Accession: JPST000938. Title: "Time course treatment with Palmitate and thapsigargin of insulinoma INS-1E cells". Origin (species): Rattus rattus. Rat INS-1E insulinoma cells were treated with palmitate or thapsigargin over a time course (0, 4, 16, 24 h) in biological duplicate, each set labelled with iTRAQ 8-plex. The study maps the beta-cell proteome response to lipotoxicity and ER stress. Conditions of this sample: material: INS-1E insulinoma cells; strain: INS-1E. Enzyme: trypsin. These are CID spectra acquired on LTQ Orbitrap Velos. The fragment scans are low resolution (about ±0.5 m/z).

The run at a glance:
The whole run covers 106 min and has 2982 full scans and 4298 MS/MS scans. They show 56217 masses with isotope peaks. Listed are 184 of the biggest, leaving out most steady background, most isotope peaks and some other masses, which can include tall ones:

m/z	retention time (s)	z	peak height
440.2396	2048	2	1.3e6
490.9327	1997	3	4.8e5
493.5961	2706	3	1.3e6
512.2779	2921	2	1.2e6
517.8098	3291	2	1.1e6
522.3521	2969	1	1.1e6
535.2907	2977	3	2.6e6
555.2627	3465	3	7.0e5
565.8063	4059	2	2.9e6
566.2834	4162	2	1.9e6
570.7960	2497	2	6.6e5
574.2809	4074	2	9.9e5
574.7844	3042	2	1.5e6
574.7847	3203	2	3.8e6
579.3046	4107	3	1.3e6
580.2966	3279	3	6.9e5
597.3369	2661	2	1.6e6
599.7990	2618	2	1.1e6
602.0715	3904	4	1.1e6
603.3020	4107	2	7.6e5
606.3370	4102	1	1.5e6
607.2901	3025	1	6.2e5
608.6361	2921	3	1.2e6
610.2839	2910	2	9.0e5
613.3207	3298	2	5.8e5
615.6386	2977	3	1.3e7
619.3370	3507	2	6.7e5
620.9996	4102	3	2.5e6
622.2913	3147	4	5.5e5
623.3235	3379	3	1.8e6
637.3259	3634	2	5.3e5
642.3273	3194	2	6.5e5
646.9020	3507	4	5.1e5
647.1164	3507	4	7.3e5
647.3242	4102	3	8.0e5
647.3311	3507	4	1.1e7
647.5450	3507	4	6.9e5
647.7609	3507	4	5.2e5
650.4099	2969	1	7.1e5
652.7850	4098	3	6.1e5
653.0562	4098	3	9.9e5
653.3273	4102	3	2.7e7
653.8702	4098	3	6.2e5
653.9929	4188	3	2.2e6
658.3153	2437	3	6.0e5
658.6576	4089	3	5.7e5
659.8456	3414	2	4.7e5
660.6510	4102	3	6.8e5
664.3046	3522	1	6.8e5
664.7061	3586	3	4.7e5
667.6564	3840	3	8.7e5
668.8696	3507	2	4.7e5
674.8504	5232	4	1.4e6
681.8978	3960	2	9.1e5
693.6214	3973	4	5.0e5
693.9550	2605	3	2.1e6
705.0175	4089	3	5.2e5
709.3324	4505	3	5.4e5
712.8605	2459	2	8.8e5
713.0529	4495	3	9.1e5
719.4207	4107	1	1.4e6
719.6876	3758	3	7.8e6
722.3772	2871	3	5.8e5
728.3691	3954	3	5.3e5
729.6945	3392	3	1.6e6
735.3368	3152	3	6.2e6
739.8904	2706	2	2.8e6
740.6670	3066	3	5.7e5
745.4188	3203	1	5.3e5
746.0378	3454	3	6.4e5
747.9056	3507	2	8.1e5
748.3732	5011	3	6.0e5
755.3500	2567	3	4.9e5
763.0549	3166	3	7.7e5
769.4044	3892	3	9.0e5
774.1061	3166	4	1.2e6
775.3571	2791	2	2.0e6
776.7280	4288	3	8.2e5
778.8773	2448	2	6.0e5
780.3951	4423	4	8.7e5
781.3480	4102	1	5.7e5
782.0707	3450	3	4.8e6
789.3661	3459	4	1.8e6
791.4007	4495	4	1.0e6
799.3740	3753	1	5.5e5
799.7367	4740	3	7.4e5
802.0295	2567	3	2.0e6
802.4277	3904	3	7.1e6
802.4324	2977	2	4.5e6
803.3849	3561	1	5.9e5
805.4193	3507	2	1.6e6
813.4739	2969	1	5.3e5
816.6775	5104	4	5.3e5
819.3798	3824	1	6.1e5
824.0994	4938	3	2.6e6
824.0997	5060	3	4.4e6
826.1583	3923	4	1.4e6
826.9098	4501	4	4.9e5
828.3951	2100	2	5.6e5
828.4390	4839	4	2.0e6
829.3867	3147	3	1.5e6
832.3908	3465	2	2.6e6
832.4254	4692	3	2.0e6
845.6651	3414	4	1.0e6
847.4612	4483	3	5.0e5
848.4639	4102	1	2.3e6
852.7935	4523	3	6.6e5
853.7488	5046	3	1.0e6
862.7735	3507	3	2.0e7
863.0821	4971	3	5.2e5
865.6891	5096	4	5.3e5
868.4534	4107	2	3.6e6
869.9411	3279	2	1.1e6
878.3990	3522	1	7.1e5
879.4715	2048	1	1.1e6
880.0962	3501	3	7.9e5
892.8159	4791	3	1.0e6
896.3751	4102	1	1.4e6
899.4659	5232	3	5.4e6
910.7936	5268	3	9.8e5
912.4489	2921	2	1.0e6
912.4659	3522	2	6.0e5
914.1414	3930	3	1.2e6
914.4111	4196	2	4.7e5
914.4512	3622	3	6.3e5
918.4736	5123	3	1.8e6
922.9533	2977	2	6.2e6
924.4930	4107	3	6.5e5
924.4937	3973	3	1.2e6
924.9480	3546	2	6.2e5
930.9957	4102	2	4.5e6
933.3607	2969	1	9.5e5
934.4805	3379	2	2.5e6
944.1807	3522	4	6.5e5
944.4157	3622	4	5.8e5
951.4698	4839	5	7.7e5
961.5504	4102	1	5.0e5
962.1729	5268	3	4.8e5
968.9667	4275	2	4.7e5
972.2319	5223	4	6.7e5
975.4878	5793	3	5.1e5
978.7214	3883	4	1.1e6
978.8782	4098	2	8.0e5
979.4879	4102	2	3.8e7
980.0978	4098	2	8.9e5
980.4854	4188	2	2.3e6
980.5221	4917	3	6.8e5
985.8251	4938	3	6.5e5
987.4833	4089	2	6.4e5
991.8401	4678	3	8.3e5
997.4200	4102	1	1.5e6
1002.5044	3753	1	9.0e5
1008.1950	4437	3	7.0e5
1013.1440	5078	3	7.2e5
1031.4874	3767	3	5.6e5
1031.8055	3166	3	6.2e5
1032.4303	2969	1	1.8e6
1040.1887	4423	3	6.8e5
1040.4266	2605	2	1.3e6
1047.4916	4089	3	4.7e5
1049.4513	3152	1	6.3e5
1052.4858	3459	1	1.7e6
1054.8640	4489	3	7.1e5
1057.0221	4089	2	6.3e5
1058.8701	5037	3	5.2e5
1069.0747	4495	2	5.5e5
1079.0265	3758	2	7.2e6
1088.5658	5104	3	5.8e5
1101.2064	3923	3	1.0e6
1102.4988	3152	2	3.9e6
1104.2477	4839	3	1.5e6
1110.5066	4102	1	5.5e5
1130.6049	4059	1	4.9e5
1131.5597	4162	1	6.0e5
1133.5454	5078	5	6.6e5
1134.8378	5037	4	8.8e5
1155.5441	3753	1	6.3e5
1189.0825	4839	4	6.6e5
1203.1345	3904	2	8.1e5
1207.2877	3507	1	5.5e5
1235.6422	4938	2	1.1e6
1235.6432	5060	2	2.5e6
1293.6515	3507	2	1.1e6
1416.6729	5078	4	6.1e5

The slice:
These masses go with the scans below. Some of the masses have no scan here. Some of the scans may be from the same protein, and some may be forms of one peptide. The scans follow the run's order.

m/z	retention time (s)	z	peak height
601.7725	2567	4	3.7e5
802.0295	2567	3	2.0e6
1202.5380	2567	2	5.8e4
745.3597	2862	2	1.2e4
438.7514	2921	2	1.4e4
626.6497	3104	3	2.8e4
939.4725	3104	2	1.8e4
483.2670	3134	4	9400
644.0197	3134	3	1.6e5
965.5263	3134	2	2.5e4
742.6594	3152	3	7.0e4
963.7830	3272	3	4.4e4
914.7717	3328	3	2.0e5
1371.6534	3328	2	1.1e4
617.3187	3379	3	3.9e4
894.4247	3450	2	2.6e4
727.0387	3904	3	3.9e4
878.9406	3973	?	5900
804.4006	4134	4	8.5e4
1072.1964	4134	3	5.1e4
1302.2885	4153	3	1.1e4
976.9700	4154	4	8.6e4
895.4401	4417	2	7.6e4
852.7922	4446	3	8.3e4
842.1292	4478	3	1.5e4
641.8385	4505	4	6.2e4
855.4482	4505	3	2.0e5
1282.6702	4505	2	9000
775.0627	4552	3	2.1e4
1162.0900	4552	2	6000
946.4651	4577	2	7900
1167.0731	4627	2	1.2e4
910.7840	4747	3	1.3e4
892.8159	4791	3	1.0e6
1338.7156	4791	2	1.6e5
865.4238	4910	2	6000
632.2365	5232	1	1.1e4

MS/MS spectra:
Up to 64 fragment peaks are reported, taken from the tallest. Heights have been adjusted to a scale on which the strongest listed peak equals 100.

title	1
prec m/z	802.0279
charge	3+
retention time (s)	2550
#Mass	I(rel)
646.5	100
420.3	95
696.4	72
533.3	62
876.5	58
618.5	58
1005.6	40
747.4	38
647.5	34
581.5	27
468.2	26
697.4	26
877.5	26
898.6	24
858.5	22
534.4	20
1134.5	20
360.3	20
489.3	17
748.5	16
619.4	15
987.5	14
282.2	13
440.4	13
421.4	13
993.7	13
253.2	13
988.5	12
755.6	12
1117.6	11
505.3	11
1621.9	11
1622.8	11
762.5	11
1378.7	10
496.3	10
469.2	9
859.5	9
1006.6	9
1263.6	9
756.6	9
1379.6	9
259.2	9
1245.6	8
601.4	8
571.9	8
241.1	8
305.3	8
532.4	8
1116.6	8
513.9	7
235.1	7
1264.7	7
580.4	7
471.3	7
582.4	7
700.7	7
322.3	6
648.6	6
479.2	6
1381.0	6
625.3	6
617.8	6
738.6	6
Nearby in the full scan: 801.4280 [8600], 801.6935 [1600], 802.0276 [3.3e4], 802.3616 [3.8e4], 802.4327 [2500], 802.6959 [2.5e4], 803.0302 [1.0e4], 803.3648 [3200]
First choice: [iTRAQ8plex]-DLIHDQDEEEEEEEGQR [0.99]
Source protein: NSFL1 cofactor p47 (Nsfl1c, O35987, Rattus norvegicus)
Labelled peaks: 360.3 y3, 420.3 b1, 421.4 b1 13C, 471.3 y4-H2O, 489.3 y4, 505.3 a2, 513.9 b6²⁺, 533.3 b2, 534.4 b2 13C, 601.4 y5-NH3, 618.5 y5 or a3, 646.5 b3, 647.5 b3 13C, 700.7 b9²⁺, 747.4 y6, 748.5 y6 13C, 755.6 a4, 858.5 y7-H2O, 859.5 y7-H2O 13C, 876.5 y7, 877.5 y7 13C, 898.6 b5, 987.5 y8-H2O, 1005.6 y8, 1006.6 y8 13C, 1116.6 y9-H2O, 1117.6 y9-NH3, 1134.5 y9, 1263.6 y10, 1264.7 y10 13C, 1378.7 y11, 1379.6 y11 13C, 1621.9 y13, 1622.8 y13 13C

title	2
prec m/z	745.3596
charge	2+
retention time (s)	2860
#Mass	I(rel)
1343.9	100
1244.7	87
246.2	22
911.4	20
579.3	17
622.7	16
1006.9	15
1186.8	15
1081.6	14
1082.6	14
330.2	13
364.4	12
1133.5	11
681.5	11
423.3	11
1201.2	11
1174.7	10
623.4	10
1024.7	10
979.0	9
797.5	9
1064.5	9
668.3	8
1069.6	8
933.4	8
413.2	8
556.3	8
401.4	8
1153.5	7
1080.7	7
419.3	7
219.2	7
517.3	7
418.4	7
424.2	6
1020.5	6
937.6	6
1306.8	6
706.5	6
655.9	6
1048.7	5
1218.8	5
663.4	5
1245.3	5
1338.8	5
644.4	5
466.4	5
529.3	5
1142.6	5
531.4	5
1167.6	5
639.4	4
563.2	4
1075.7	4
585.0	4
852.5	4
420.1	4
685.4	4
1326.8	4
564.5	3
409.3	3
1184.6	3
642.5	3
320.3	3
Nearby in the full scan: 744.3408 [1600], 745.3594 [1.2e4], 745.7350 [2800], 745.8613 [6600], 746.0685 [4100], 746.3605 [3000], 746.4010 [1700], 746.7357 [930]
First choice: [iTRAQ8plex]-SEM[Oxidation]ENLGYVQ [0.99]
Source protein: Zinc finger matrin-type protein 3 (Zmat3, O08781, Rattus norvegicus)
Labelled peaks: 246.2 y2, 364.4 a1, 409.3 y3, 466.4 y4, 579.3 y5, 668.3 b3, 797.5 b4, 911.4 b5, 1024.7 b6, 1064.5 b7-NH3, 1081.6 b7, 1244.7 b8, 1326.8 b9-NH3, 1343.9 b9

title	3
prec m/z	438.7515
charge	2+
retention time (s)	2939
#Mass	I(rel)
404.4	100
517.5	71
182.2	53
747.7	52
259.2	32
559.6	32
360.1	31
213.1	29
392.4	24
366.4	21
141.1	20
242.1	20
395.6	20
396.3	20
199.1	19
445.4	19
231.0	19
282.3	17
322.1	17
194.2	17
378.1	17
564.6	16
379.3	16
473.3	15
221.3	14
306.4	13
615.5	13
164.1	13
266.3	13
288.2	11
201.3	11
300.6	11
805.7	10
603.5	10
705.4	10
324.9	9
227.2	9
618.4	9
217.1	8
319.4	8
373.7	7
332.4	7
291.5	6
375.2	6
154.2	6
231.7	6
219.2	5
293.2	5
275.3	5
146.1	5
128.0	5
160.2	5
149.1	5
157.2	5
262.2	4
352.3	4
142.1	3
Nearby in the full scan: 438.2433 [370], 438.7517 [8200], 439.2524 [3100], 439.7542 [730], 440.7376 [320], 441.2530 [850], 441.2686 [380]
First choice: no confident match

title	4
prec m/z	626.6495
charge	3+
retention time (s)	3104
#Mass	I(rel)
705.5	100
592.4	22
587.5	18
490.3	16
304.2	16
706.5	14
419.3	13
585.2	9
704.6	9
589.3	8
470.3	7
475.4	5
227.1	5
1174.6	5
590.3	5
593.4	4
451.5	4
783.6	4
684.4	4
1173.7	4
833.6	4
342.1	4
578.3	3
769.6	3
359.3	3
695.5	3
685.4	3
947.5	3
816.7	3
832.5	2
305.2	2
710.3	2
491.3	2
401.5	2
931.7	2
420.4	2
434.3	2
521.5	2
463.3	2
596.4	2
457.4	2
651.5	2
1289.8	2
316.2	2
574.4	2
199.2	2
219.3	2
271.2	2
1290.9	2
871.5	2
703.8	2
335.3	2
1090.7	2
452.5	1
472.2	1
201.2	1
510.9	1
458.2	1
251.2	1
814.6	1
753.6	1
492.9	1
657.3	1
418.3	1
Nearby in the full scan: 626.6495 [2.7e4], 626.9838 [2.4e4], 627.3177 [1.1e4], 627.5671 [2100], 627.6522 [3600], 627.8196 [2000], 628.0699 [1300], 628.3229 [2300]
First choice: [iTRAQ8plex]-TSVLPEDQDVADER [0.99]
Source protein: Phospholipid-transporting ATPase ABCA3 (Abca3, A0A0G2K1Q8, Rattus norvegicus)
Labelled peaks: 304.2 y2, 419.3 y3, 420.4 y3 13C, 475.4 b2-H2O, 490.3 y4, 491.3 y4 13C, 578.3 y10-H2O²⁺, 587.5 y10²⁺, 589.3 y5, 592.4 b3, 593.4 b3 13C, 684.4 y12-H2O²⁺, 704.6 y6, 705.5 b4, 706.5 b4 13C, 832.5 y7, 931.7 b6, 947.5 y8, 1173.7 y10, 1174.6 b8, 1289.8 b9, 1290.9 b9 13C

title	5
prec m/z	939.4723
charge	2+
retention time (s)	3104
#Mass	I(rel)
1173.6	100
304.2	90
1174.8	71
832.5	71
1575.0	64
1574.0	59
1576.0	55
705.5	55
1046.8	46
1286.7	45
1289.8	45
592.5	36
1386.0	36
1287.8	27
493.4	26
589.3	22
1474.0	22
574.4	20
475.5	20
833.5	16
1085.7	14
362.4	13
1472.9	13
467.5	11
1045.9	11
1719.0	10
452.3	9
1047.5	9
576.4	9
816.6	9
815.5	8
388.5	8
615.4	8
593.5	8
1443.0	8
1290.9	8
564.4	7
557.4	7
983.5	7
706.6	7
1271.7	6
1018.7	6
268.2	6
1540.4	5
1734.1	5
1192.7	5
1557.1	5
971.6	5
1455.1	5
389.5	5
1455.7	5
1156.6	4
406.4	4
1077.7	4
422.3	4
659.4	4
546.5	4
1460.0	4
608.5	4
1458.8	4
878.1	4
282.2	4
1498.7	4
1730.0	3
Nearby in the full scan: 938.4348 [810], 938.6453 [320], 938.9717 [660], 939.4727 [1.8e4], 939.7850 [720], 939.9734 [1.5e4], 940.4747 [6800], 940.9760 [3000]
The same neutral mass as scan 4, in a different charge state and at about the same time. Shared peaks include that scan's b3, b4, b9, y2, y5, y7 and y10.
First choice: [iTRAQ8plex]-TSVLPEDQDVADER [0.99]
Source protein: Phospholipid-transporting ATPase ABCA3 (Abca3, A0A0G2K1Q8, Rattus norvegicus)
Labelled peaks: 304.2 y2, 406.4 b1, 475.5 b2-H2O, 493.4 b2, 564.4 a3, 574.4 b3-H2O, 589.3 y5, 592.5 b3, 593.5 b3 13C, 705.5 b4, 706.6 b4 13C, 815.5 y7-NH3, 832.5 y7, 833.5 y7 13C, 1018.7 a7, 1046.8 b7, 1156.6 y10-NH3, 1173.6 y10, 1271.7 b9-H2O, 1286.7 y11, 1287.8 y11 13C, 1289.8 b9, 1290.9 b9 13C, 1386.0 y12, 1443.0 b11-NH3, 1455.7 y13-NH3, 1460.0 b11, 1472.9 y13, 1575.0 b12, 1576.0 b12 13C

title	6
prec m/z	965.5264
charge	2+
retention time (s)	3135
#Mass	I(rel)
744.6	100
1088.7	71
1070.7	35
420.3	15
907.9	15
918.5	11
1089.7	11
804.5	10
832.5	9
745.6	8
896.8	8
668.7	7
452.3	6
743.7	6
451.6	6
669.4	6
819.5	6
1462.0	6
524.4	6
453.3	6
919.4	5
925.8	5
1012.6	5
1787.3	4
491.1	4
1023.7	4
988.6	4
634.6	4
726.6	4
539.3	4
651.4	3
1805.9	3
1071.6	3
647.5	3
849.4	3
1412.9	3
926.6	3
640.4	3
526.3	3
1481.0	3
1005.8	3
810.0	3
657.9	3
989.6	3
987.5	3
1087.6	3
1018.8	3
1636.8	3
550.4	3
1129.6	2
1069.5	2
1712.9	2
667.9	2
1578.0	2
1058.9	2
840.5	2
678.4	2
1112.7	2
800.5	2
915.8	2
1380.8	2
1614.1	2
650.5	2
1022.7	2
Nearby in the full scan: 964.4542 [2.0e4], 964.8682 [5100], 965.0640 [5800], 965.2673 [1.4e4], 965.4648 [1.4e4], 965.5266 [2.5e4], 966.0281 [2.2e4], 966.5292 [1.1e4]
First choice: [iTRAQ8plex]-DLTGQVST[Phospho]PPVK[iTRAQ8plex] [0.98]
Source protein: Microtubule-associated protein 1B (Map1b, P15205, Rattus norvegicus)
Labelled peaks: 420.3 b1, 550.4 y2, 634.6 b3, 647.5 y3, 650.5 y10-H3PO4²⁺, 726.6 y4-H2O, 744.6 y4, 745.6 y4 13C, 819.5 b5, 918.5 b6, 919.4 b6 13C, 925.8 y5, 926.6 y5 13C, 988.6 b7-NH3, 989.6 b7-NH3 13C, 1005.8 b7, 1012.6 y6, 1088.7 b8-H3PO4, 1089.7 b8-H3PO4 13C, 1412.9 y11-H3PO4

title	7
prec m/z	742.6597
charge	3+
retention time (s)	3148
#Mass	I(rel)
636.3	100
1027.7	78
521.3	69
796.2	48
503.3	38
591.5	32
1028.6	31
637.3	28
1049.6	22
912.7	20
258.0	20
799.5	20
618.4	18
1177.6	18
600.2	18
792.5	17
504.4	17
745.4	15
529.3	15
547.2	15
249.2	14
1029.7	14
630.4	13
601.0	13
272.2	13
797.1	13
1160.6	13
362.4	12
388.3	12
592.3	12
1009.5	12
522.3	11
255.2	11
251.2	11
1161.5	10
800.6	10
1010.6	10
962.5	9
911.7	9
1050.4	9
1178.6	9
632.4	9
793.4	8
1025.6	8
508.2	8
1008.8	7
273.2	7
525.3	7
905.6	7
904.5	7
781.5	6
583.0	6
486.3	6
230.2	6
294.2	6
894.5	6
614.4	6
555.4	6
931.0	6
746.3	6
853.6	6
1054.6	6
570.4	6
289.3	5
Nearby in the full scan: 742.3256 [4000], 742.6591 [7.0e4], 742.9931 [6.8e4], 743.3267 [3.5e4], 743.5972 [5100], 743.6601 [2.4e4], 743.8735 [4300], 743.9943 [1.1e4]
First choice: no reliable match

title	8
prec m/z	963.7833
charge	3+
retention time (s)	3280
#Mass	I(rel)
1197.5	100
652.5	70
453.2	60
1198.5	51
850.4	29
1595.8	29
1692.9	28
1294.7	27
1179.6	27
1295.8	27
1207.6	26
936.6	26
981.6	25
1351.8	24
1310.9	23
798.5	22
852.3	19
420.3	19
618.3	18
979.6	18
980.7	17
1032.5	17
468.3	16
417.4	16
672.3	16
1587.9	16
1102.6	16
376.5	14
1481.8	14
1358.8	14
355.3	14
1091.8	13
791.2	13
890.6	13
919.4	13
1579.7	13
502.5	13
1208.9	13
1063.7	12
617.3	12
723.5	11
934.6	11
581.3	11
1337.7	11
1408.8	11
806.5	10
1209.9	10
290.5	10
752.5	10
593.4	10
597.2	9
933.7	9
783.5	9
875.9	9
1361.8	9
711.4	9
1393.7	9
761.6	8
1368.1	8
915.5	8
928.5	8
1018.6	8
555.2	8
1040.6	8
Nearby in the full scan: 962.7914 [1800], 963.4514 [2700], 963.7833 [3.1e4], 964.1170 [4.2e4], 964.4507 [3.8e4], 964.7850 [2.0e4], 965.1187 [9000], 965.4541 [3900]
First choice: [Acetyl]-M[Oxidation]VEK[iTRAQ8plex]EEVSGGGGGISEEEAAQYDR [0.99]
Source protein: SUMO-activating enzyme subunit 1 (Sae1, Q6AXQ0, Rattus norvegicus)
Labelled peaks: 290.5 y2, 453.2 y3, 555.2 b6²⁺, 581.3 y4, 652.5 y5, 723.5 y6, 798.5 y16²⁺, 850.4 b4, 852.3 y7, 890.6 b15²⁺, 979.6 b5, 981.6 y8, 1179.6 y10-H2O or a7, 1197.5 y10, 1198.5 y10 13C, 1207.6 b7, 1294.7 b8, 1295.8 b8 13C, 1310.9 y11, 1351.8 b9, 1408.8 b10, 1481.8 y14, 1579.7 b13, 1595.8 y16, 1692.9 b14

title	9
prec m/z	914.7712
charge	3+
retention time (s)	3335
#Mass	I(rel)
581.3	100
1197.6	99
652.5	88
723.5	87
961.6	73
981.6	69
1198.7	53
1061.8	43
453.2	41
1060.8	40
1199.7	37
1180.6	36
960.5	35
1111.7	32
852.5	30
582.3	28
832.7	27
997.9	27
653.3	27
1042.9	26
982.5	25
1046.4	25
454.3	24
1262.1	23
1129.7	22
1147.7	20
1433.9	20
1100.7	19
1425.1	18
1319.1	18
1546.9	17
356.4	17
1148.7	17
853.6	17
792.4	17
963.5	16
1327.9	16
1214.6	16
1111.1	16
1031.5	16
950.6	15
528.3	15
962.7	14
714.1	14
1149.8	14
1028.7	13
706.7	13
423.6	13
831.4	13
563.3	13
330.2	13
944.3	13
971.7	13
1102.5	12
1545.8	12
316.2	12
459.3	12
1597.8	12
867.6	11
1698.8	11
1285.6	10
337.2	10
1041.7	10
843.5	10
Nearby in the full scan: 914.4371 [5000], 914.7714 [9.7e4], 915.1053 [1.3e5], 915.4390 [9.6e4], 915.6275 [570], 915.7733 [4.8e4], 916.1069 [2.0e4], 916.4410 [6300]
Compared with scan 8, this peptide measures about 147.04 Da lighter. Shared peaks include scan 8's y3, y4, y5, y6, y7, y8 and y10. Moved by the same mass: that scan's b5 to 832.7 (b4 here), b7 to 1060.8 (b6 here), b8 to 1147.7 (b7 here), b14 to 1545.8 (b13 here).
First choice: [Acetyl]-VEK[iTRAQ8plex]EEVSGGGGGISEEEAAQYDR [0.99]
Source protein: SUMO-activating enzyme subunit 1 (Sae1, Q6AXQ0, Rattus norvegicus)
Labelled peaks: 453.2 y3, 563.3 y4-H2O, 581.3 y4, 582.3 y4 13C, 652.5 y5, 653.3 y5 13C, 723.5 y6, 832.7 b4, 852.5 y7, 853.6 y7 13C, 961.6 b5, 962.7 b5 13C, 963.5 y8-H2O, 981.6 y8, 982.5 y8 13C, 1046.4 b18²⁺, 1060.8 b6, 1129.7 b7-H2O, 1147.7 b7, 1148.7 b7 13C, 1180.6 y10-NH3, 1197.6 y10, 1198.7 y10 13C, 1545.8 b13

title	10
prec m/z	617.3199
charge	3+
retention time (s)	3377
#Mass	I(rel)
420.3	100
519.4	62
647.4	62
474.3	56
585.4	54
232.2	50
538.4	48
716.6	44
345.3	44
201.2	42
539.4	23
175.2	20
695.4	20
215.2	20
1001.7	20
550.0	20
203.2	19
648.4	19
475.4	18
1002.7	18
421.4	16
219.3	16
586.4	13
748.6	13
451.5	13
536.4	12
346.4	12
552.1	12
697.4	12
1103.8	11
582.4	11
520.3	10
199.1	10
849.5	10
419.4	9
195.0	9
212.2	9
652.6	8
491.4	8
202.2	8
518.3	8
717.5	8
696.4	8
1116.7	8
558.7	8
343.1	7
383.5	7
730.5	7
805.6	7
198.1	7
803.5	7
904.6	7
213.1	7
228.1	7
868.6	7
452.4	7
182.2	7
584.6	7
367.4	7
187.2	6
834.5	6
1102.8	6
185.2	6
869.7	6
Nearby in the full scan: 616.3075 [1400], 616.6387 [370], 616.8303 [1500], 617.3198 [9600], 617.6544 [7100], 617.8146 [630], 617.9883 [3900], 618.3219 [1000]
First choice: [iTRAQ8plex]-DVQTTD[Dehydrated]TSIEELGR [0.40]; alternatively [iTRAQ8plex]-DVQTTDT[Dehydrated]SIEELGR [0.30]; alternatively [iTRAQ8plex]-DVQTT[Dehydrated]DTSIEELGR [0.10]; alternatively anything else [0.20]
Same sequence; the site is what is uncertain.
Source protein: Stomatin-like protein 2, mitochondrial (Stoml2, Q4FZT0, Rattus norvegicus)
Labelled peaks (first sequence): 175.2 y1, 215.2 y2-NH3, 232.2 y2, 345.3 y3, 420.3 b1, 421.4 b1 13C, 474.3 y4, 475.4 y4 13C, 491.4 a2, 519.4 b2, 520.3 b2 13C, 552.1 y10²⁺, 585.4 y5-H2O, 647.4 b3, 648.4 b3 13C, 716.6 y6, 717.5 y6 13C, 730.5 b4-H2O, 748.6 b4, 803.5 y7, 849.5 b5, 904.6 y8

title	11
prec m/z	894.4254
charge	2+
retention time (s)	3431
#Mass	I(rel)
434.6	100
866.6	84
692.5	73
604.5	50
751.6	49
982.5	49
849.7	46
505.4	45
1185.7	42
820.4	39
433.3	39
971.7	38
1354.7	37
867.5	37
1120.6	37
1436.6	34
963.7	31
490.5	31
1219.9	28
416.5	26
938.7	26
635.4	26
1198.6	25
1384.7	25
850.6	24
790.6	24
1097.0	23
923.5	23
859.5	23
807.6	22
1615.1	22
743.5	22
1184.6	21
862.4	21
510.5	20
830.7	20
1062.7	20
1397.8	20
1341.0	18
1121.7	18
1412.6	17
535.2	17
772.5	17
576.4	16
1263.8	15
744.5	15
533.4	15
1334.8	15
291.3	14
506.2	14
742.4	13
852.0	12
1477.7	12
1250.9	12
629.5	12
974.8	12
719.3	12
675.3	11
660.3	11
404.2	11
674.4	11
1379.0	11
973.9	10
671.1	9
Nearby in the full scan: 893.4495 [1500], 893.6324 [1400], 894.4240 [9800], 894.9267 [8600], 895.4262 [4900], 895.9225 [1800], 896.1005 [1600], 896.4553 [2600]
First choice: [iTRAQ8plex]-EAVFDDDM[Oxidation]EQLR [0.80]; alternatively anything else [0.20]
Source protein: Cytoplasmic linker associated protein 1 (Clasp1, F1LNQ9, Rattus norvegicus), if the peptide is right
Labelled peaks: 404.2 y6²⁺, 416.5 y3, 434.6 b1, 505.4 b2, 506.2 b2 13C, 510.5 y8-H2O²⁺, 576.4 a3, 604.5 b3, 674.4 y5-H2O, 692.5 y5, 751.6 b4, 807.6 y6, 866.6 b5, 867.5 b5 13C, 963.7 b6-H2O, 1184.6 y9, 1354.7 y11

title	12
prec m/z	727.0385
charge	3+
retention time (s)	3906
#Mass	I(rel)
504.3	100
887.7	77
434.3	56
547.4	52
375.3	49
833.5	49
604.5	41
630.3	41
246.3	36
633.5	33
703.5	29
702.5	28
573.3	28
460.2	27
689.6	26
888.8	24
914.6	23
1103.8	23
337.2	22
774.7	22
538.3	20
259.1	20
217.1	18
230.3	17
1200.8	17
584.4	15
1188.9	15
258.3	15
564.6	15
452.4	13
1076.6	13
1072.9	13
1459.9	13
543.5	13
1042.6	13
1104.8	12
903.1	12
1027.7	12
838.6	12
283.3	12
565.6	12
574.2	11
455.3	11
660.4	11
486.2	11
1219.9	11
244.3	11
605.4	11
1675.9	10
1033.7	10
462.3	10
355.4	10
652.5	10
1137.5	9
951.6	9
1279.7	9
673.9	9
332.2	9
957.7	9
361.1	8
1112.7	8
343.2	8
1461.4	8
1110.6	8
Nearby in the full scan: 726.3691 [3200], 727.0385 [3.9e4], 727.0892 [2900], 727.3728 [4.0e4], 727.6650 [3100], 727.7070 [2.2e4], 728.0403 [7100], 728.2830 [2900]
First choice: [iTRAQ8plex]-ELGLGLSEDQISEEEAR [0.99]
Source protein: Vezatin (Vezt, Q5XI52, Rattus norvegicus)
Labelled peaks: 246.3 y2, 375.3 y3, 434.3 b1, 504.3 y4, 543.5 b8-H2O²⁺, 547.4 b2, 604.5 b3, 605.4 b3 13C, 633.5 y5, 673.9 b10²⁺, 689.6 a4, 702.5 y6-H2O, 703.5 y12²⁺ or y6-NH3, 774.7 b5, 833.5 y7, 838.6 b13²⁺, 887.7 b6, 888.8 b6 13C, 903.1 b14²⁺, 1076.6 y9, 1103.8 b8, 1104.8 b8 13C, 1200.8 b9-H2O, 1459.9 b11, 1675.9 b13

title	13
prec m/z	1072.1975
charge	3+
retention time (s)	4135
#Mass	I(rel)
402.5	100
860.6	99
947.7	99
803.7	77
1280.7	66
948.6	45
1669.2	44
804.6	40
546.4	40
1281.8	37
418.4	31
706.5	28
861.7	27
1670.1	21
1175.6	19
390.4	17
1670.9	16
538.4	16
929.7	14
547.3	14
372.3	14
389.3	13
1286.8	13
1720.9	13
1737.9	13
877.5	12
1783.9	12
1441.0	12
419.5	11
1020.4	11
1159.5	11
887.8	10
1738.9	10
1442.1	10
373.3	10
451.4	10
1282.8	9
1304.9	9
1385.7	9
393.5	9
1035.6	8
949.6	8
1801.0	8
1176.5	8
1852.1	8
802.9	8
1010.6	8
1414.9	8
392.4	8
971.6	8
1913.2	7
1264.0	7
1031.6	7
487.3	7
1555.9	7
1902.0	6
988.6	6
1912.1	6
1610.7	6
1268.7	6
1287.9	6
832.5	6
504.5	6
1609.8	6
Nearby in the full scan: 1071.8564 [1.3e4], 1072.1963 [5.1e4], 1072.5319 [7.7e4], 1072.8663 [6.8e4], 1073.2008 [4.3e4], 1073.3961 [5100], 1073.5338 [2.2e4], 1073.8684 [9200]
First choice: [iTRAQ8plex]-IQPEDM[Oxidation]FVC[Carbamidomethyl]DINEQDISGPPASK[iTRAQ8plex] [0.99]
Source protein: Methylthioribulose-1-phosphate dehydratase (Apip, D3ZUI1, Rattus norvegicus)
Labelled peaks: 390.4 a1, 402.5 y5²⁺, 418.4 b1, 419.5 b1 13C, 451.4 y1, 538.4 y2, 546.4 b2, 547.3 b2 13C, 706.5 y4, 803.7 y5, 804.6 y5 13C, 860.6 y6, 861.7 y6 13C, 929.7 y7-H2O, 947.7 y7, 948.6 y7 13C, 1020.4 b14²⁺, 1280.7 b8, 1281.8 b8 13C, 1286.8 y20²⁺, 1414.9 y11-H2O, 1555.9 b10, 1912.1 b13, 1913.2 b13 13C

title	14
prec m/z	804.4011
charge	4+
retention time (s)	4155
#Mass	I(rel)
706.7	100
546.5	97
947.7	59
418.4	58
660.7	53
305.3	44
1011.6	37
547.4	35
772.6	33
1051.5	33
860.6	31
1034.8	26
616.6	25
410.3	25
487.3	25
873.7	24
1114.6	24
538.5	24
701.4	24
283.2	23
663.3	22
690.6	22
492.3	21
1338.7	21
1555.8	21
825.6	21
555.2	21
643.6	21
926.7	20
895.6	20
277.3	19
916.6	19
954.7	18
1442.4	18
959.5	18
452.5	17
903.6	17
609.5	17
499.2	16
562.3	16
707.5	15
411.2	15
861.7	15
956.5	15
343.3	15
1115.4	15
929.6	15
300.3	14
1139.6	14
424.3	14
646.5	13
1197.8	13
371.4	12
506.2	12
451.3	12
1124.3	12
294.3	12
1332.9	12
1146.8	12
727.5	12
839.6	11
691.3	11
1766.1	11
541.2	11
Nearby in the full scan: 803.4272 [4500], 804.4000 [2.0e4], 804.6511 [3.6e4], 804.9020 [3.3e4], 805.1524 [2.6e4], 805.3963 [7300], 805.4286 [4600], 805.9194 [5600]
Same neutral mass as scan 13, in a different charge state and at about the same time. Shared peaks include scan 13's b1, b2, b10, y2, y4, y6 and y7.
First choice: [iTRAQ8plex]-IQPEDM[Oxidation]FVC[Carbamidomethyl]DINEQDISGPPASK[iTRAQ8plex] [0.99]
Source protein: Methylthioribulose-1-phosphate dehydratase (Apip, D3ZUI1, Rattus norvegicus)
Labelled peaks: 305.3 y3²⁺, 418.4 b1, 538.5 y2, 546.5 b2, 547.4 b2 13C, 609.5 y3, 643.6 b3, 706.7 y4, 707.5 y4 13C, 772.6 b4, 860.6 y6, 861.7 y6 13C, 929.6 y7-H2O, 947.7 y7, 956.5 b13²⁺, 1011.6 b14-H2O²⁺, 1197.8 b18-H2O²⁺, 1555.8 b10

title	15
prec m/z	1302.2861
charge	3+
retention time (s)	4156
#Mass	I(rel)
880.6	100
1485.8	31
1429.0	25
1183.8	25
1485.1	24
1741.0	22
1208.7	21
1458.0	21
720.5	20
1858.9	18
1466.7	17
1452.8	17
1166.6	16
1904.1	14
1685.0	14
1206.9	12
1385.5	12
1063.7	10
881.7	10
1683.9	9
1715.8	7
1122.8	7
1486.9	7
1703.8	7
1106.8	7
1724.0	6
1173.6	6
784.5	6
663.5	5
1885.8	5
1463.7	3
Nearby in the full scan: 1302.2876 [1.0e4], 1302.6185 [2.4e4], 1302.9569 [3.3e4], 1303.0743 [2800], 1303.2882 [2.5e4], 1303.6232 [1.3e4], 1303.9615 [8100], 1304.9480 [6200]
First choice: [iTRAQ8plex]-NYDGDVQSDSVAQGYGSLGM[Oxidation]M[Oxidation]TSVLIC[Carbamidomethyl]PDGK[iTRAQ8plex] [0.90]
Source protein: Isocitrate dehydrogenase [NADP] cytoplasmic (Idh1, P41562, Rattus norvegicus)
Labelled peaks: 720.5 y4, 880.6 y5, 881.7 y5 13C, 1106.8 y7, 1166.6 b8-NH3 or y19-H2O²⁺, 1183.8 b8, 1466.7 b11-H2O, 1485.1 b11, 1683.9 b13, 1724.0 b14-NH3, 1741.0 b14, 1904.1 b15

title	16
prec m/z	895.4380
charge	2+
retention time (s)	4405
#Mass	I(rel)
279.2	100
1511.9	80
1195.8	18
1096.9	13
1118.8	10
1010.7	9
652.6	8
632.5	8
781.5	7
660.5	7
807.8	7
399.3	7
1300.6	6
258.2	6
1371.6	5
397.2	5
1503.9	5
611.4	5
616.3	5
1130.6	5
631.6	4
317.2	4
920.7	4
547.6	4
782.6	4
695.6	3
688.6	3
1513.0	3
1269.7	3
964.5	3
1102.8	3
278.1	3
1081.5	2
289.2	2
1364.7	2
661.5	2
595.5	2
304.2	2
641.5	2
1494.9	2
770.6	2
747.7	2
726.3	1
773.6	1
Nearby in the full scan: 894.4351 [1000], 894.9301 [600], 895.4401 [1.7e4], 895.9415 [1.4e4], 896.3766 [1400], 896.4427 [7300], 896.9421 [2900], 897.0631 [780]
First choice: [iTRAQ8plex]-NAGISFDSVC[Carbamidomethyl]GVPY [0.99]
Source protein: Uridine 5'-monophosphate synthase (Umps, A0ABK0M2N2, Rattus norvegicus)
Labelled peaks: 279.2 y2, 547.6 b3, 595.5 y5, 632.5 a4, 660.5 b4, 661.5 b4 13C, 747.7 b5, 781.5 y7, 782.6 y7 13C, 1096.9 b8, 1130.6 y10, 1195.8 b9, 1300.6 y12, 1371.6 y13, 1494.9 b12-NH3, 1511.9 b12, 1513.0 b12 13C

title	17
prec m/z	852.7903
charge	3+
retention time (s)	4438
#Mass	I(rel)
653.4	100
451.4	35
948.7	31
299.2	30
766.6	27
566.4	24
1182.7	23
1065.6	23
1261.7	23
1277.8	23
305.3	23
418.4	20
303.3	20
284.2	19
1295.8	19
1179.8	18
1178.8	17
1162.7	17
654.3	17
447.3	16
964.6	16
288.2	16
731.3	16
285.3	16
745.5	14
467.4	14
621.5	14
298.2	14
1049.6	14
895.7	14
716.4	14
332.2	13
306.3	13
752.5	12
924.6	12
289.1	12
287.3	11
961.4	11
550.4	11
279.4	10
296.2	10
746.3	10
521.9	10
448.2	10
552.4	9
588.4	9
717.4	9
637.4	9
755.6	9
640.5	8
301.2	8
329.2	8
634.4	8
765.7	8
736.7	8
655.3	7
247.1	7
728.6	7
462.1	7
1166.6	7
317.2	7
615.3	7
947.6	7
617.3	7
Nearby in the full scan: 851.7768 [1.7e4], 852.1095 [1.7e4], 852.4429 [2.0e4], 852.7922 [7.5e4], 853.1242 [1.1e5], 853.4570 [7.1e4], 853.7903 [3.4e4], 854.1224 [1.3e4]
First choice: [iTRAQ8plex]-ISVGSDADLVIW[Dioxidation]DPDSVK[iTRAQ8plex] [0.90]
Source protein: Dihydropyrimidinase-related protein 2 (Dpysl2, P47942, Rattus norvegicus)
Labelled peaks: 418.4 b1, 451.4 y1, 550.4 y2, 637.4 y3, 745.5 y10-H2O²⁺, 752.5 y4, 947.6 y6-NH3, 948.7 y14²⁺, 964.6 y6, 1049.6 b8, 1162.7 b9, 1182.7 y7, 1261.7 b10, 1277.8 y8-H2O, 1295.8 y8

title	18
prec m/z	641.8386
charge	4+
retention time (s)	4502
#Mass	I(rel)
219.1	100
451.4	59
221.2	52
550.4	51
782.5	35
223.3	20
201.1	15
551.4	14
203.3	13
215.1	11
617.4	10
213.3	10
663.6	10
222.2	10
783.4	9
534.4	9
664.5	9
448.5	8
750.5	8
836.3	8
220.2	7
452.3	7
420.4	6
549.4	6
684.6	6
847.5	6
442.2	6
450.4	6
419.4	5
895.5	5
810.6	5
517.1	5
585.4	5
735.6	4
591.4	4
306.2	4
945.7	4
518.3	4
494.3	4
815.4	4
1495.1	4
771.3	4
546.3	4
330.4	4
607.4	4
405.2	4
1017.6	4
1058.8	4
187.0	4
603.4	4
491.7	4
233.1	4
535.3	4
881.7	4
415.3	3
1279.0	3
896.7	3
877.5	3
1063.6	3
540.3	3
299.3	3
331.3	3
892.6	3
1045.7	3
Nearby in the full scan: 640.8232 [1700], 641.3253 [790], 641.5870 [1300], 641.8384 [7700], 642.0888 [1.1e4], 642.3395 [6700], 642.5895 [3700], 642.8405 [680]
First choice: [iTRAQ8plex]-DGGTFISDADDVVSAM[Oxidation]IVK[iTRAQ8plex] [0.99]
Source protein: Protein IWS1 homolog (Iws1, Q3SWT4, Rattus norvegicus)
Labelled peaks: 420.4 b1, 448.5 b6²⁺, 451.4 y1, 452.3 y1 13C, 534.4 b3, 535.3 b3 13C, 550.4 y2, 551.4 y2 13C, 607.4 a4, 617.4 b4-H2O, 663.6 y3, 782.5 b5, 783.4 b5 13C, 810.6 y4, 881.7 y5, 895.5 b6

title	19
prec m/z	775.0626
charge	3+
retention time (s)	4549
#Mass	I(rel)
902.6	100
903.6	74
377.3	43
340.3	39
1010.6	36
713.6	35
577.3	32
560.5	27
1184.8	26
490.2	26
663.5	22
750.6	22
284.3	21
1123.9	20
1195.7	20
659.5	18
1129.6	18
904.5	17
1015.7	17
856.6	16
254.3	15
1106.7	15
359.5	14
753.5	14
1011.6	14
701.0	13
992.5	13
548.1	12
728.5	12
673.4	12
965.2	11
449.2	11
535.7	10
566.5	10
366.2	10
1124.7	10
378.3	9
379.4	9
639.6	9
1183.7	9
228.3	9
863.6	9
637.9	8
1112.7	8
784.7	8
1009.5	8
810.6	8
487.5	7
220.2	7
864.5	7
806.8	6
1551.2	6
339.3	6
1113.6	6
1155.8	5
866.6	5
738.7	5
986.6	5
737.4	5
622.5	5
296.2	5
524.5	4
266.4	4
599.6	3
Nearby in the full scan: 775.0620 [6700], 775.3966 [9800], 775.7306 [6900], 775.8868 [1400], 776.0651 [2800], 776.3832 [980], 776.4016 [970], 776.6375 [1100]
First choice: [iTRAQ8plex]-DEEAGGFIANLEPVSLSDR [0.99]
Source protein: Exosome complex component RRP4 (Exosc2, A6JU28, Rattus norvegicus)
Labelled peaks: 377.3 y3, 378.3 y3 13C, 490.2 y4, 577.3 y5, 659.5 y6-NH3, 750.6 y14-H2O²⁺, 863.6 b6, 902.6 y8, 903.6 y8 13C, 965.2 b16-H2O²⁺, 992.5 b7-H2O, 1010.6 b7, 1011.6 b7 13C, 1015.7 y9, 1112.7 y10-NH3, 1113.6 y10-NH3 13C, 1123.9 b8, 1124.7 b8 13C, 1129.6 y10, 1183.7 y11-NH3

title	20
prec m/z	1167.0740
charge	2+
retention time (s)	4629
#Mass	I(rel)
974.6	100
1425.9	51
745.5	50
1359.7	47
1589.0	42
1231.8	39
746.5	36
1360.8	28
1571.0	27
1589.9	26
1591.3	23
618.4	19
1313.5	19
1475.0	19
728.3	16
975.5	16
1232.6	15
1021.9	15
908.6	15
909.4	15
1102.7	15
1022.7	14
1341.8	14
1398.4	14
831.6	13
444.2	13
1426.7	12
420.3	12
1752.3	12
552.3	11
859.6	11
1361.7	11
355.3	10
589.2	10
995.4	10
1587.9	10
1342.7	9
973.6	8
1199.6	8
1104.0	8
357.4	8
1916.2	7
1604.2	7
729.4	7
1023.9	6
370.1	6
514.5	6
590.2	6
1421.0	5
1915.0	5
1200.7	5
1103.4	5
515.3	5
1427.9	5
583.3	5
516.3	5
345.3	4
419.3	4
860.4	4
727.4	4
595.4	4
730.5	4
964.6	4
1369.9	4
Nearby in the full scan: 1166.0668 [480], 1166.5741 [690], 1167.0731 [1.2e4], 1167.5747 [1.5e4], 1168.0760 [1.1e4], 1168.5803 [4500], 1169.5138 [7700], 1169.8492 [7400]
First choice: [iTRAQ8plex]-DYFEDQPLLYPPGFDGR [0.99]
Source protein: Probable tRNA(His) guanylyltransferase (Thg1l, Q5M965, Rattus norvegicus)
Labelled peaks: 420.3 b1, 727.4 y7-H2O, 730.5 b3, 745.5 y7, 831.6 a4, 859.6 b4, 908.6 y8, 974.6 b5, 975.5 b5 13C, 1102.7 b6, 1199.6 b7, 1200.7 b7 13C, 1231.8 y11, 1232.6 y11 13C, 1341.8 y12-H2O, 1342.7 y12-H2O 13C, 1359.7 y12, 1360.8 y12 13C, 1425.9 b9, 1475.0 y13, 1571.0 b10-H2O, 1589.0 b10, 1589.9 b10 13C

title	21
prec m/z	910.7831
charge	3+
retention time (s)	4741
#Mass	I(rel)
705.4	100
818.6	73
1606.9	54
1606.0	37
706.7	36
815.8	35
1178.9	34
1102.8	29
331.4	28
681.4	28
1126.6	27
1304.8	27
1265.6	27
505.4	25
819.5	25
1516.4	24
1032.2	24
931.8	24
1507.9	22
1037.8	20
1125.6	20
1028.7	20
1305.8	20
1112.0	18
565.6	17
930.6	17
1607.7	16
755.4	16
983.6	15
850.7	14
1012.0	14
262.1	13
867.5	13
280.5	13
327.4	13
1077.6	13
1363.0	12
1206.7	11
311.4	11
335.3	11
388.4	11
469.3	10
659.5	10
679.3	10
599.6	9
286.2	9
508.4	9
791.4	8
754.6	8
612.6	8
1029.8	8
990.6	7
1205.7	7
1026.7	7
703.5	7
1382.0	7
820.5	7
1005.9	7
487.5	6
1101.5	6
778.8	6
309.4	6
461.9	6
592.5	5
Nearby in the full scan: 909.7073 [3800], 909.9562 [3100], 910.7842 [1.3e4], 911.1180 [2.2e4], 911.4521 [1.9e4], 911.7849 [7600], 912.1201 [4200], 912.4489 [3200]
First choice: [iTRAQ8plex]-TVYFDFQVGDEPPILPDM[Oxidation]GNR [0.99]
Source protein: Transmembrane emp24 domain-containing protein 3 (Tmed3, Q6AY25, Rattus norvegicus)
Labelled peaks: 487.5 b2-H2O, 505.4 b2, 705.4 y6, 754.6 y14-H2O²⁺, 815.8 b4, 818.6 y7, 819.5 y7 13C, 930.6 b5, 931.8 y8, 1028.7 y9, 1029.8 y9 13C, 1032.2 y18²⁺, 1077.6 b6, 1125.6 y10, 1205.7 b7, 1304.8 b8, 1305.8 b8 13C, 1606.0 b11

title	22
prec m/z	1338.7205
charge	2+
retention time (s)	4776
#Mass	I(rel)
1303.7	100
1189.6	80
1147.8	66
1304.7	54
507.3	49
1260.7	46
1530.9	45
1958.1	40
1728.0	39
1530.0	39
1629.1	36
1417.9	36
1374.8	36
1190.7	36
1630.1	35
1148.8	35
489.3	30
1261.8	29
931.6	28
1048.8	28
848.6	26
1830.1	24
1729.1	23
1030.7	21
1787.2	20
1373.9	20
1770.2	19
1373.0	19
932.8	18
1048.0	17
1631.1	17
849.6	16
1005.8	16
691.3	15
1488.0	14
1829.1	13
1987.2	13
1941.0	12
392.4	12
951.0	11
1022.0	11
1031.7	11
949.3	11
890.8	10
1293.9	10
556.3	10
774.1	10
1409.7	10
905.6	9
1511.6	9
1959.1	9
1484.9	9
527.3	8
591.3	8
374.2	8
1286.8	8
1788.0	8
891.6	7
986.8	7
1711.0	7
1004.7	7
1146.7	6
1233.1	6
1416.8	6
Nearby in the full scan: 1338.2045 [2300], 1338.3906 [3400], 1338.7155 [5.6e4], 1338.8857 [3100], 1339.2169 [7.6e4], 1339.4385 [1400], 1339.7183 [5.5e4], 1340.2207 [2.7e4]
First choice: [iTRAQ8plex]-SDVLETVVLINPSDEAVSTEVR [0.99]
Source protein: Microtubule-associated protein 1B (Map1b, P15205, Rattus norvegicus)
Labelled peaks: 392.4 b1, 489.3 b2-H2O, 507.3 b2, 591.3 y5, 848.6 b5, 849.6 b5 13C, 890.8 y8, 931.6 b6-H2O, 932.8 b6-H2O 13C, 1005.8 y9, 1030.7 b7-H2O, 1031.7 b7-H2O 13C, 1048.8 b7, 1147.8 b8, 1148.8 b8 13C, 1189.6 y11, 1190.7 y11 13C, 1233.1 a9, 1260.7 b9, 1261.8 b9 13C, 1286.8 y12-NH3, 1303.7 y12, 1304.7 y12 13C, 1373.9 b10, 1416.8 y13, 1488.0 b11, 1530.0 y14, 1530.9 y14 13C, 1629.1 y15, 1630.1 y15 13C, 1711.0 y16-NH3, 1728.0 y16, 1729.1 y16 13C, 1770.2 b14-NH3, 1787.2 b14, 1788.0 b14 13C, 1829.1 y17, 1941.0 y18-NH3, 1958.1 y18, 1959.1 y18 13C, 1987.2 b16

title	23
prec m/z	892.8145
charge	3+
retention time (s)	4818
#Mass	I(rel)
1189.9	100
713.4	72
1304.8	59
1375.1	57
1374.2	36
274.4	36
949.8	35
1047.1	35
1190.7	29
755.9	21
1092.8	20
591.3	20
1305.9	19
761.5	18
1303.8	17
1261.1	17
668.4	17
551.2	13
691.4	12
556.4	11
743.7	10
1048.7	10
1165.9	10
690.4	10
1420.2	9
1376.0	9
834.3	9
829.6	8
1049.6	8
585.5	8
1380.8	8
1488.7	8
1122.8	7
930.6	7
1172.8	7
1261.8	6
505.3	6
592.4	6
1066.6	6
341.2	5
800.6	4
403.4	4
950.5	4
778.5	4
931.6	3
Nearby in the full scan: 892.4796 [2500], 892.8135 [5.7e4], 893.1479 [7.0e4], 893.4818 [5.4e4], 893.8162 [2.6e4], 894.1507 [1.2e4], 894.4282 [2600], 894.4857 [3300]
Same neutral mass as scan 22, in a different charge state. Shared peaks include that scan's b7, b9, b10, y5, y11 and y12.
First choice: [iTRAQ8plex]-SDVLETVVLINPSDEAVSTEVR [0.99]
Source protein: Microtubule-associated protein 1B (Map1b, P15205, Rattus norvegicus)
Labelled peaks: 274.4 y2, 403.4 y3, 591.3 y5, 592.4 y5 13C, 690.4 y6, 743.7 y7-H2O, 761.5 y7, 949.8 b6, 1048.7 b7, 1049.6 b7 13C, 1092.8 y10, 1172.8 y11-NH3, 1189.9 y11, 1261.1 b9, 1303.8 y12, 1374.2 b10

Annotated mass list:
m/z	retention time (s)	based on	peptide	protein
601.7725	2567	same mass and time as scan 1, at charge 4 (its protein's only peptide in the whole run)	[iTRAQ8plex]-DLIHDQDEEEEEEEGQR	Nsfl1c (rests on one peptide)
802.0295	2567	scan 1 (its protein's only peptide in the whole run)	[iTRAQ8plex]-DLIHDQDEEEEEEEGQR	Nsfl1c (rests on one peptide)
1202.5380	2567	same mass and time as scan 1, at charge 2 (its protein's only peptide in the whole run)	[iTRAQ8plex]-DLIHDQDEEEEEEEGQR	Nsfl1c (rests on one peptide)
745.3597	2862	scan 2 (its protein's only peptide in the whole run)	[iTRAQ8plex]-SEM[Oxidation]ENLGYVQ	Zmat3 (rests on one peptide)
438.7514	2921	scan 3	not assigned	-
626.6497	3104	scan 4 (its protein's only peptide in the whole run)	[iTRAQ8plex]-TSVLPEDQDVADER	Abca3 (rests on one peptide)
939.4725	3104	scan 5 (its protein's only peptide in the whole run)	[iTRAQ8plex]-TSVLPEDQDVADER	Abca3 (rests on one peptide)
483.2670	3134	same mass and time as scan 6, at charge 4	[iTRAQ8plex]-DLTGQVST[Phospho]PPVK[iTRAQ8plex]	Map1b
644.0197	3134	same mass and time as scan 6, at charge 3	[iTRAQ8plex]-DLTGQVST[Phospho]PPVK[iTRAQ8plex]	Map1b
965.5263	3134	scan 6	[iTRAQ8plex]-DLTGQVST[Phospho]PPVK[iTRAQ8plex]	Map1b
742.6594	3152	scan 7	not assigned	-
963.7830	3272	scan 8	[Acetyl]-M[Oxidation]VEK[iTRAQ8plex]EEVSGGGGGISEEEAAQYDR	Sae1
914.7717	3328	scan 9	[Acetyl]-VEK[iTRAQ8plex]EEVSGGGGGISEEEAAQYDR	Sae1
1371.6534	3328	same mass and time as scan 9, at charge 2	[Acetyl]-VEK[iTRAQ8plex]EEVSGGGGGISEEEAAQYDR	Sae1
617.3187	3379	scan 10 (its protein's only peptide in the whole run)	[iTRAQ8plex]-DVQTTD[Dehydrated]TSIEELGR (site uncertain)	Stoml2 (rests on one peptide)
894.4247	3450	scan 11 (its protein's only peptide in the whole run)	[iTRAQ8plex]-EAVFDDDM[Oxidation]EQLR (uncertain)	Clasp1, if the peptide is right (rests on one peptide)
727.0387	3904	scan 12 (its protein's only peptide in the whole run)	[iTRAQ8plex]-ELGLGLSEDQISEEEAR	Vezt (rests on one peptide)
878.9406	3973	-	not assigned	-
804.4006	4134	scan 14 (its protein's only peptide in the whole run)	[iTRAQ8plex]-IQPEDM[Oxidation]FVC[Carbamidomethyl]DINEQDISGPPASK[iTRAQ8plex]	Apip (rests on one peptide)
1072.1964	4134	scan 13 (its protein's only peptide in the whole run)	[iTRAQ8plex]-IQPEDM[Oxidation]FVC[Carbamidomethyl]DINEQDISGPPASK[iTRAQ8plex]	Apip (rests on one peptide)
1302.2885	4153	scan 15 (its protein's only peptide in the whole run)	[iTRAQ8plex]-NYDGDVQSDSVAQGYGSLGM[Oxidation]M[Oxidation]TSVLIC[Carbamidomethyl]PDGK[iTRAQ8plex]	Idh1 (rests on one peptide)
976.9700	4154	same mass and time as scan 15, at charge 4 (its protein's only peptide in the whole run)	[iTRAQ8plex]-NYDGDVQSDSVAQGYGSLGM[Oxidation]M[Oxidation]TSVLIC[Carbamidomethyl]PDGK[iTRAQ8plex]	Idh1 (rests on one peptide)
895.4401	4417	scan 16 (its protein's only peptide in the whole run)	[iTRAQ8plex]-NAGISFDSVC[Carbamidomethyl]GVPY	Umps (rests on one peptide)
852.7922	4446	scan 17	[iTRAQ8plex]-ISVGSDADLVIW[Dioxidation]DPDSVK[iTRAQ8plex]	Dpysl2
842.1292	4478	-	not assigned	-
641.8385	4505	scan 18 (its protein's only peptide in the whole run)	[iTRAQ8plex]-DGGTFISDADDVVSAM[Oxidation]IVK[iTRAQ8plex]	Iws1 (rests on one peptide)
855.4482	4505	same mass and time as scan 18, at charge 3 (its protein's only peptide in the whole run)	[iTRAQ8plex]-DGGTFISDADDVVSAM[Oxidation]IVK[iTRAQ8plex]	Iws1 (rests on one peptide)
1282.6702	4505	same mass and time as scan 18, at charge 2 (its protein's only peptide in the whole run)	[iTRAQ8plex]-DGGTFISDADDVVSAM[Oxidation]IVK[iTRAQ8plex]	Iws1 (rests on one peptide)
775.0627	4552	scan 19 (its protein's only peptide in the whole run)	[iTRAQ8plex]-DEEAGGFIANLEPVSLSDR	Exosc2 (rests on one peptide)
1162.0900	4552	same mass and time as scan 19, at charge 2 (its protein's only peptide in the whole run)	[iTRAQ8plex]-DEEAGGFIANLEPVSLSDR	Exosc2 (rests on one peptide)
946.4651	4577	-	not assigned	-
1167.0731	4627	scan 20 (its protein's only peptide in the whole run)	[iTRAQ8plex]-DYFEDQPLLYPPGFDGR	Thg1l (rests on one peptide)
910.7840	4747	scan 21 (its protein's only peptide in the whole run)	[iTRAQ8plex]-TVYFDFQVGDEPPILPDM[Oxidation]GNR	Tmed3 (rests on one peptide)
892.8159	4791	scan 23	[iTRAQ8plex]-SDVLETVVLINPSDEAVSTEVR	Map1b
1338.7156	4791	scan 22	[iTRAQ8plex]-SDVLETVVLINPSDEAVSTEVR	Map1b
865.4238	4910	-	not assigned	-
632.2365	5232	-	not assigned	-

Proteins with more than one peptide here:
- Scans 6, 22 and 23: 2 peptides of Microtubule-associated protein 1B (Map1b, P15205, Rattus norvegicus). These scans cover residues 104-125 and 520-531 of its 2461 residues.
- Scans 8 and 9: 2 peptides of SUMO-activating enzyme subunit 1 (Sae1, Q6AXQ0, Rattus norvegicus). These scans cover residues 1-24 of its 349 residues.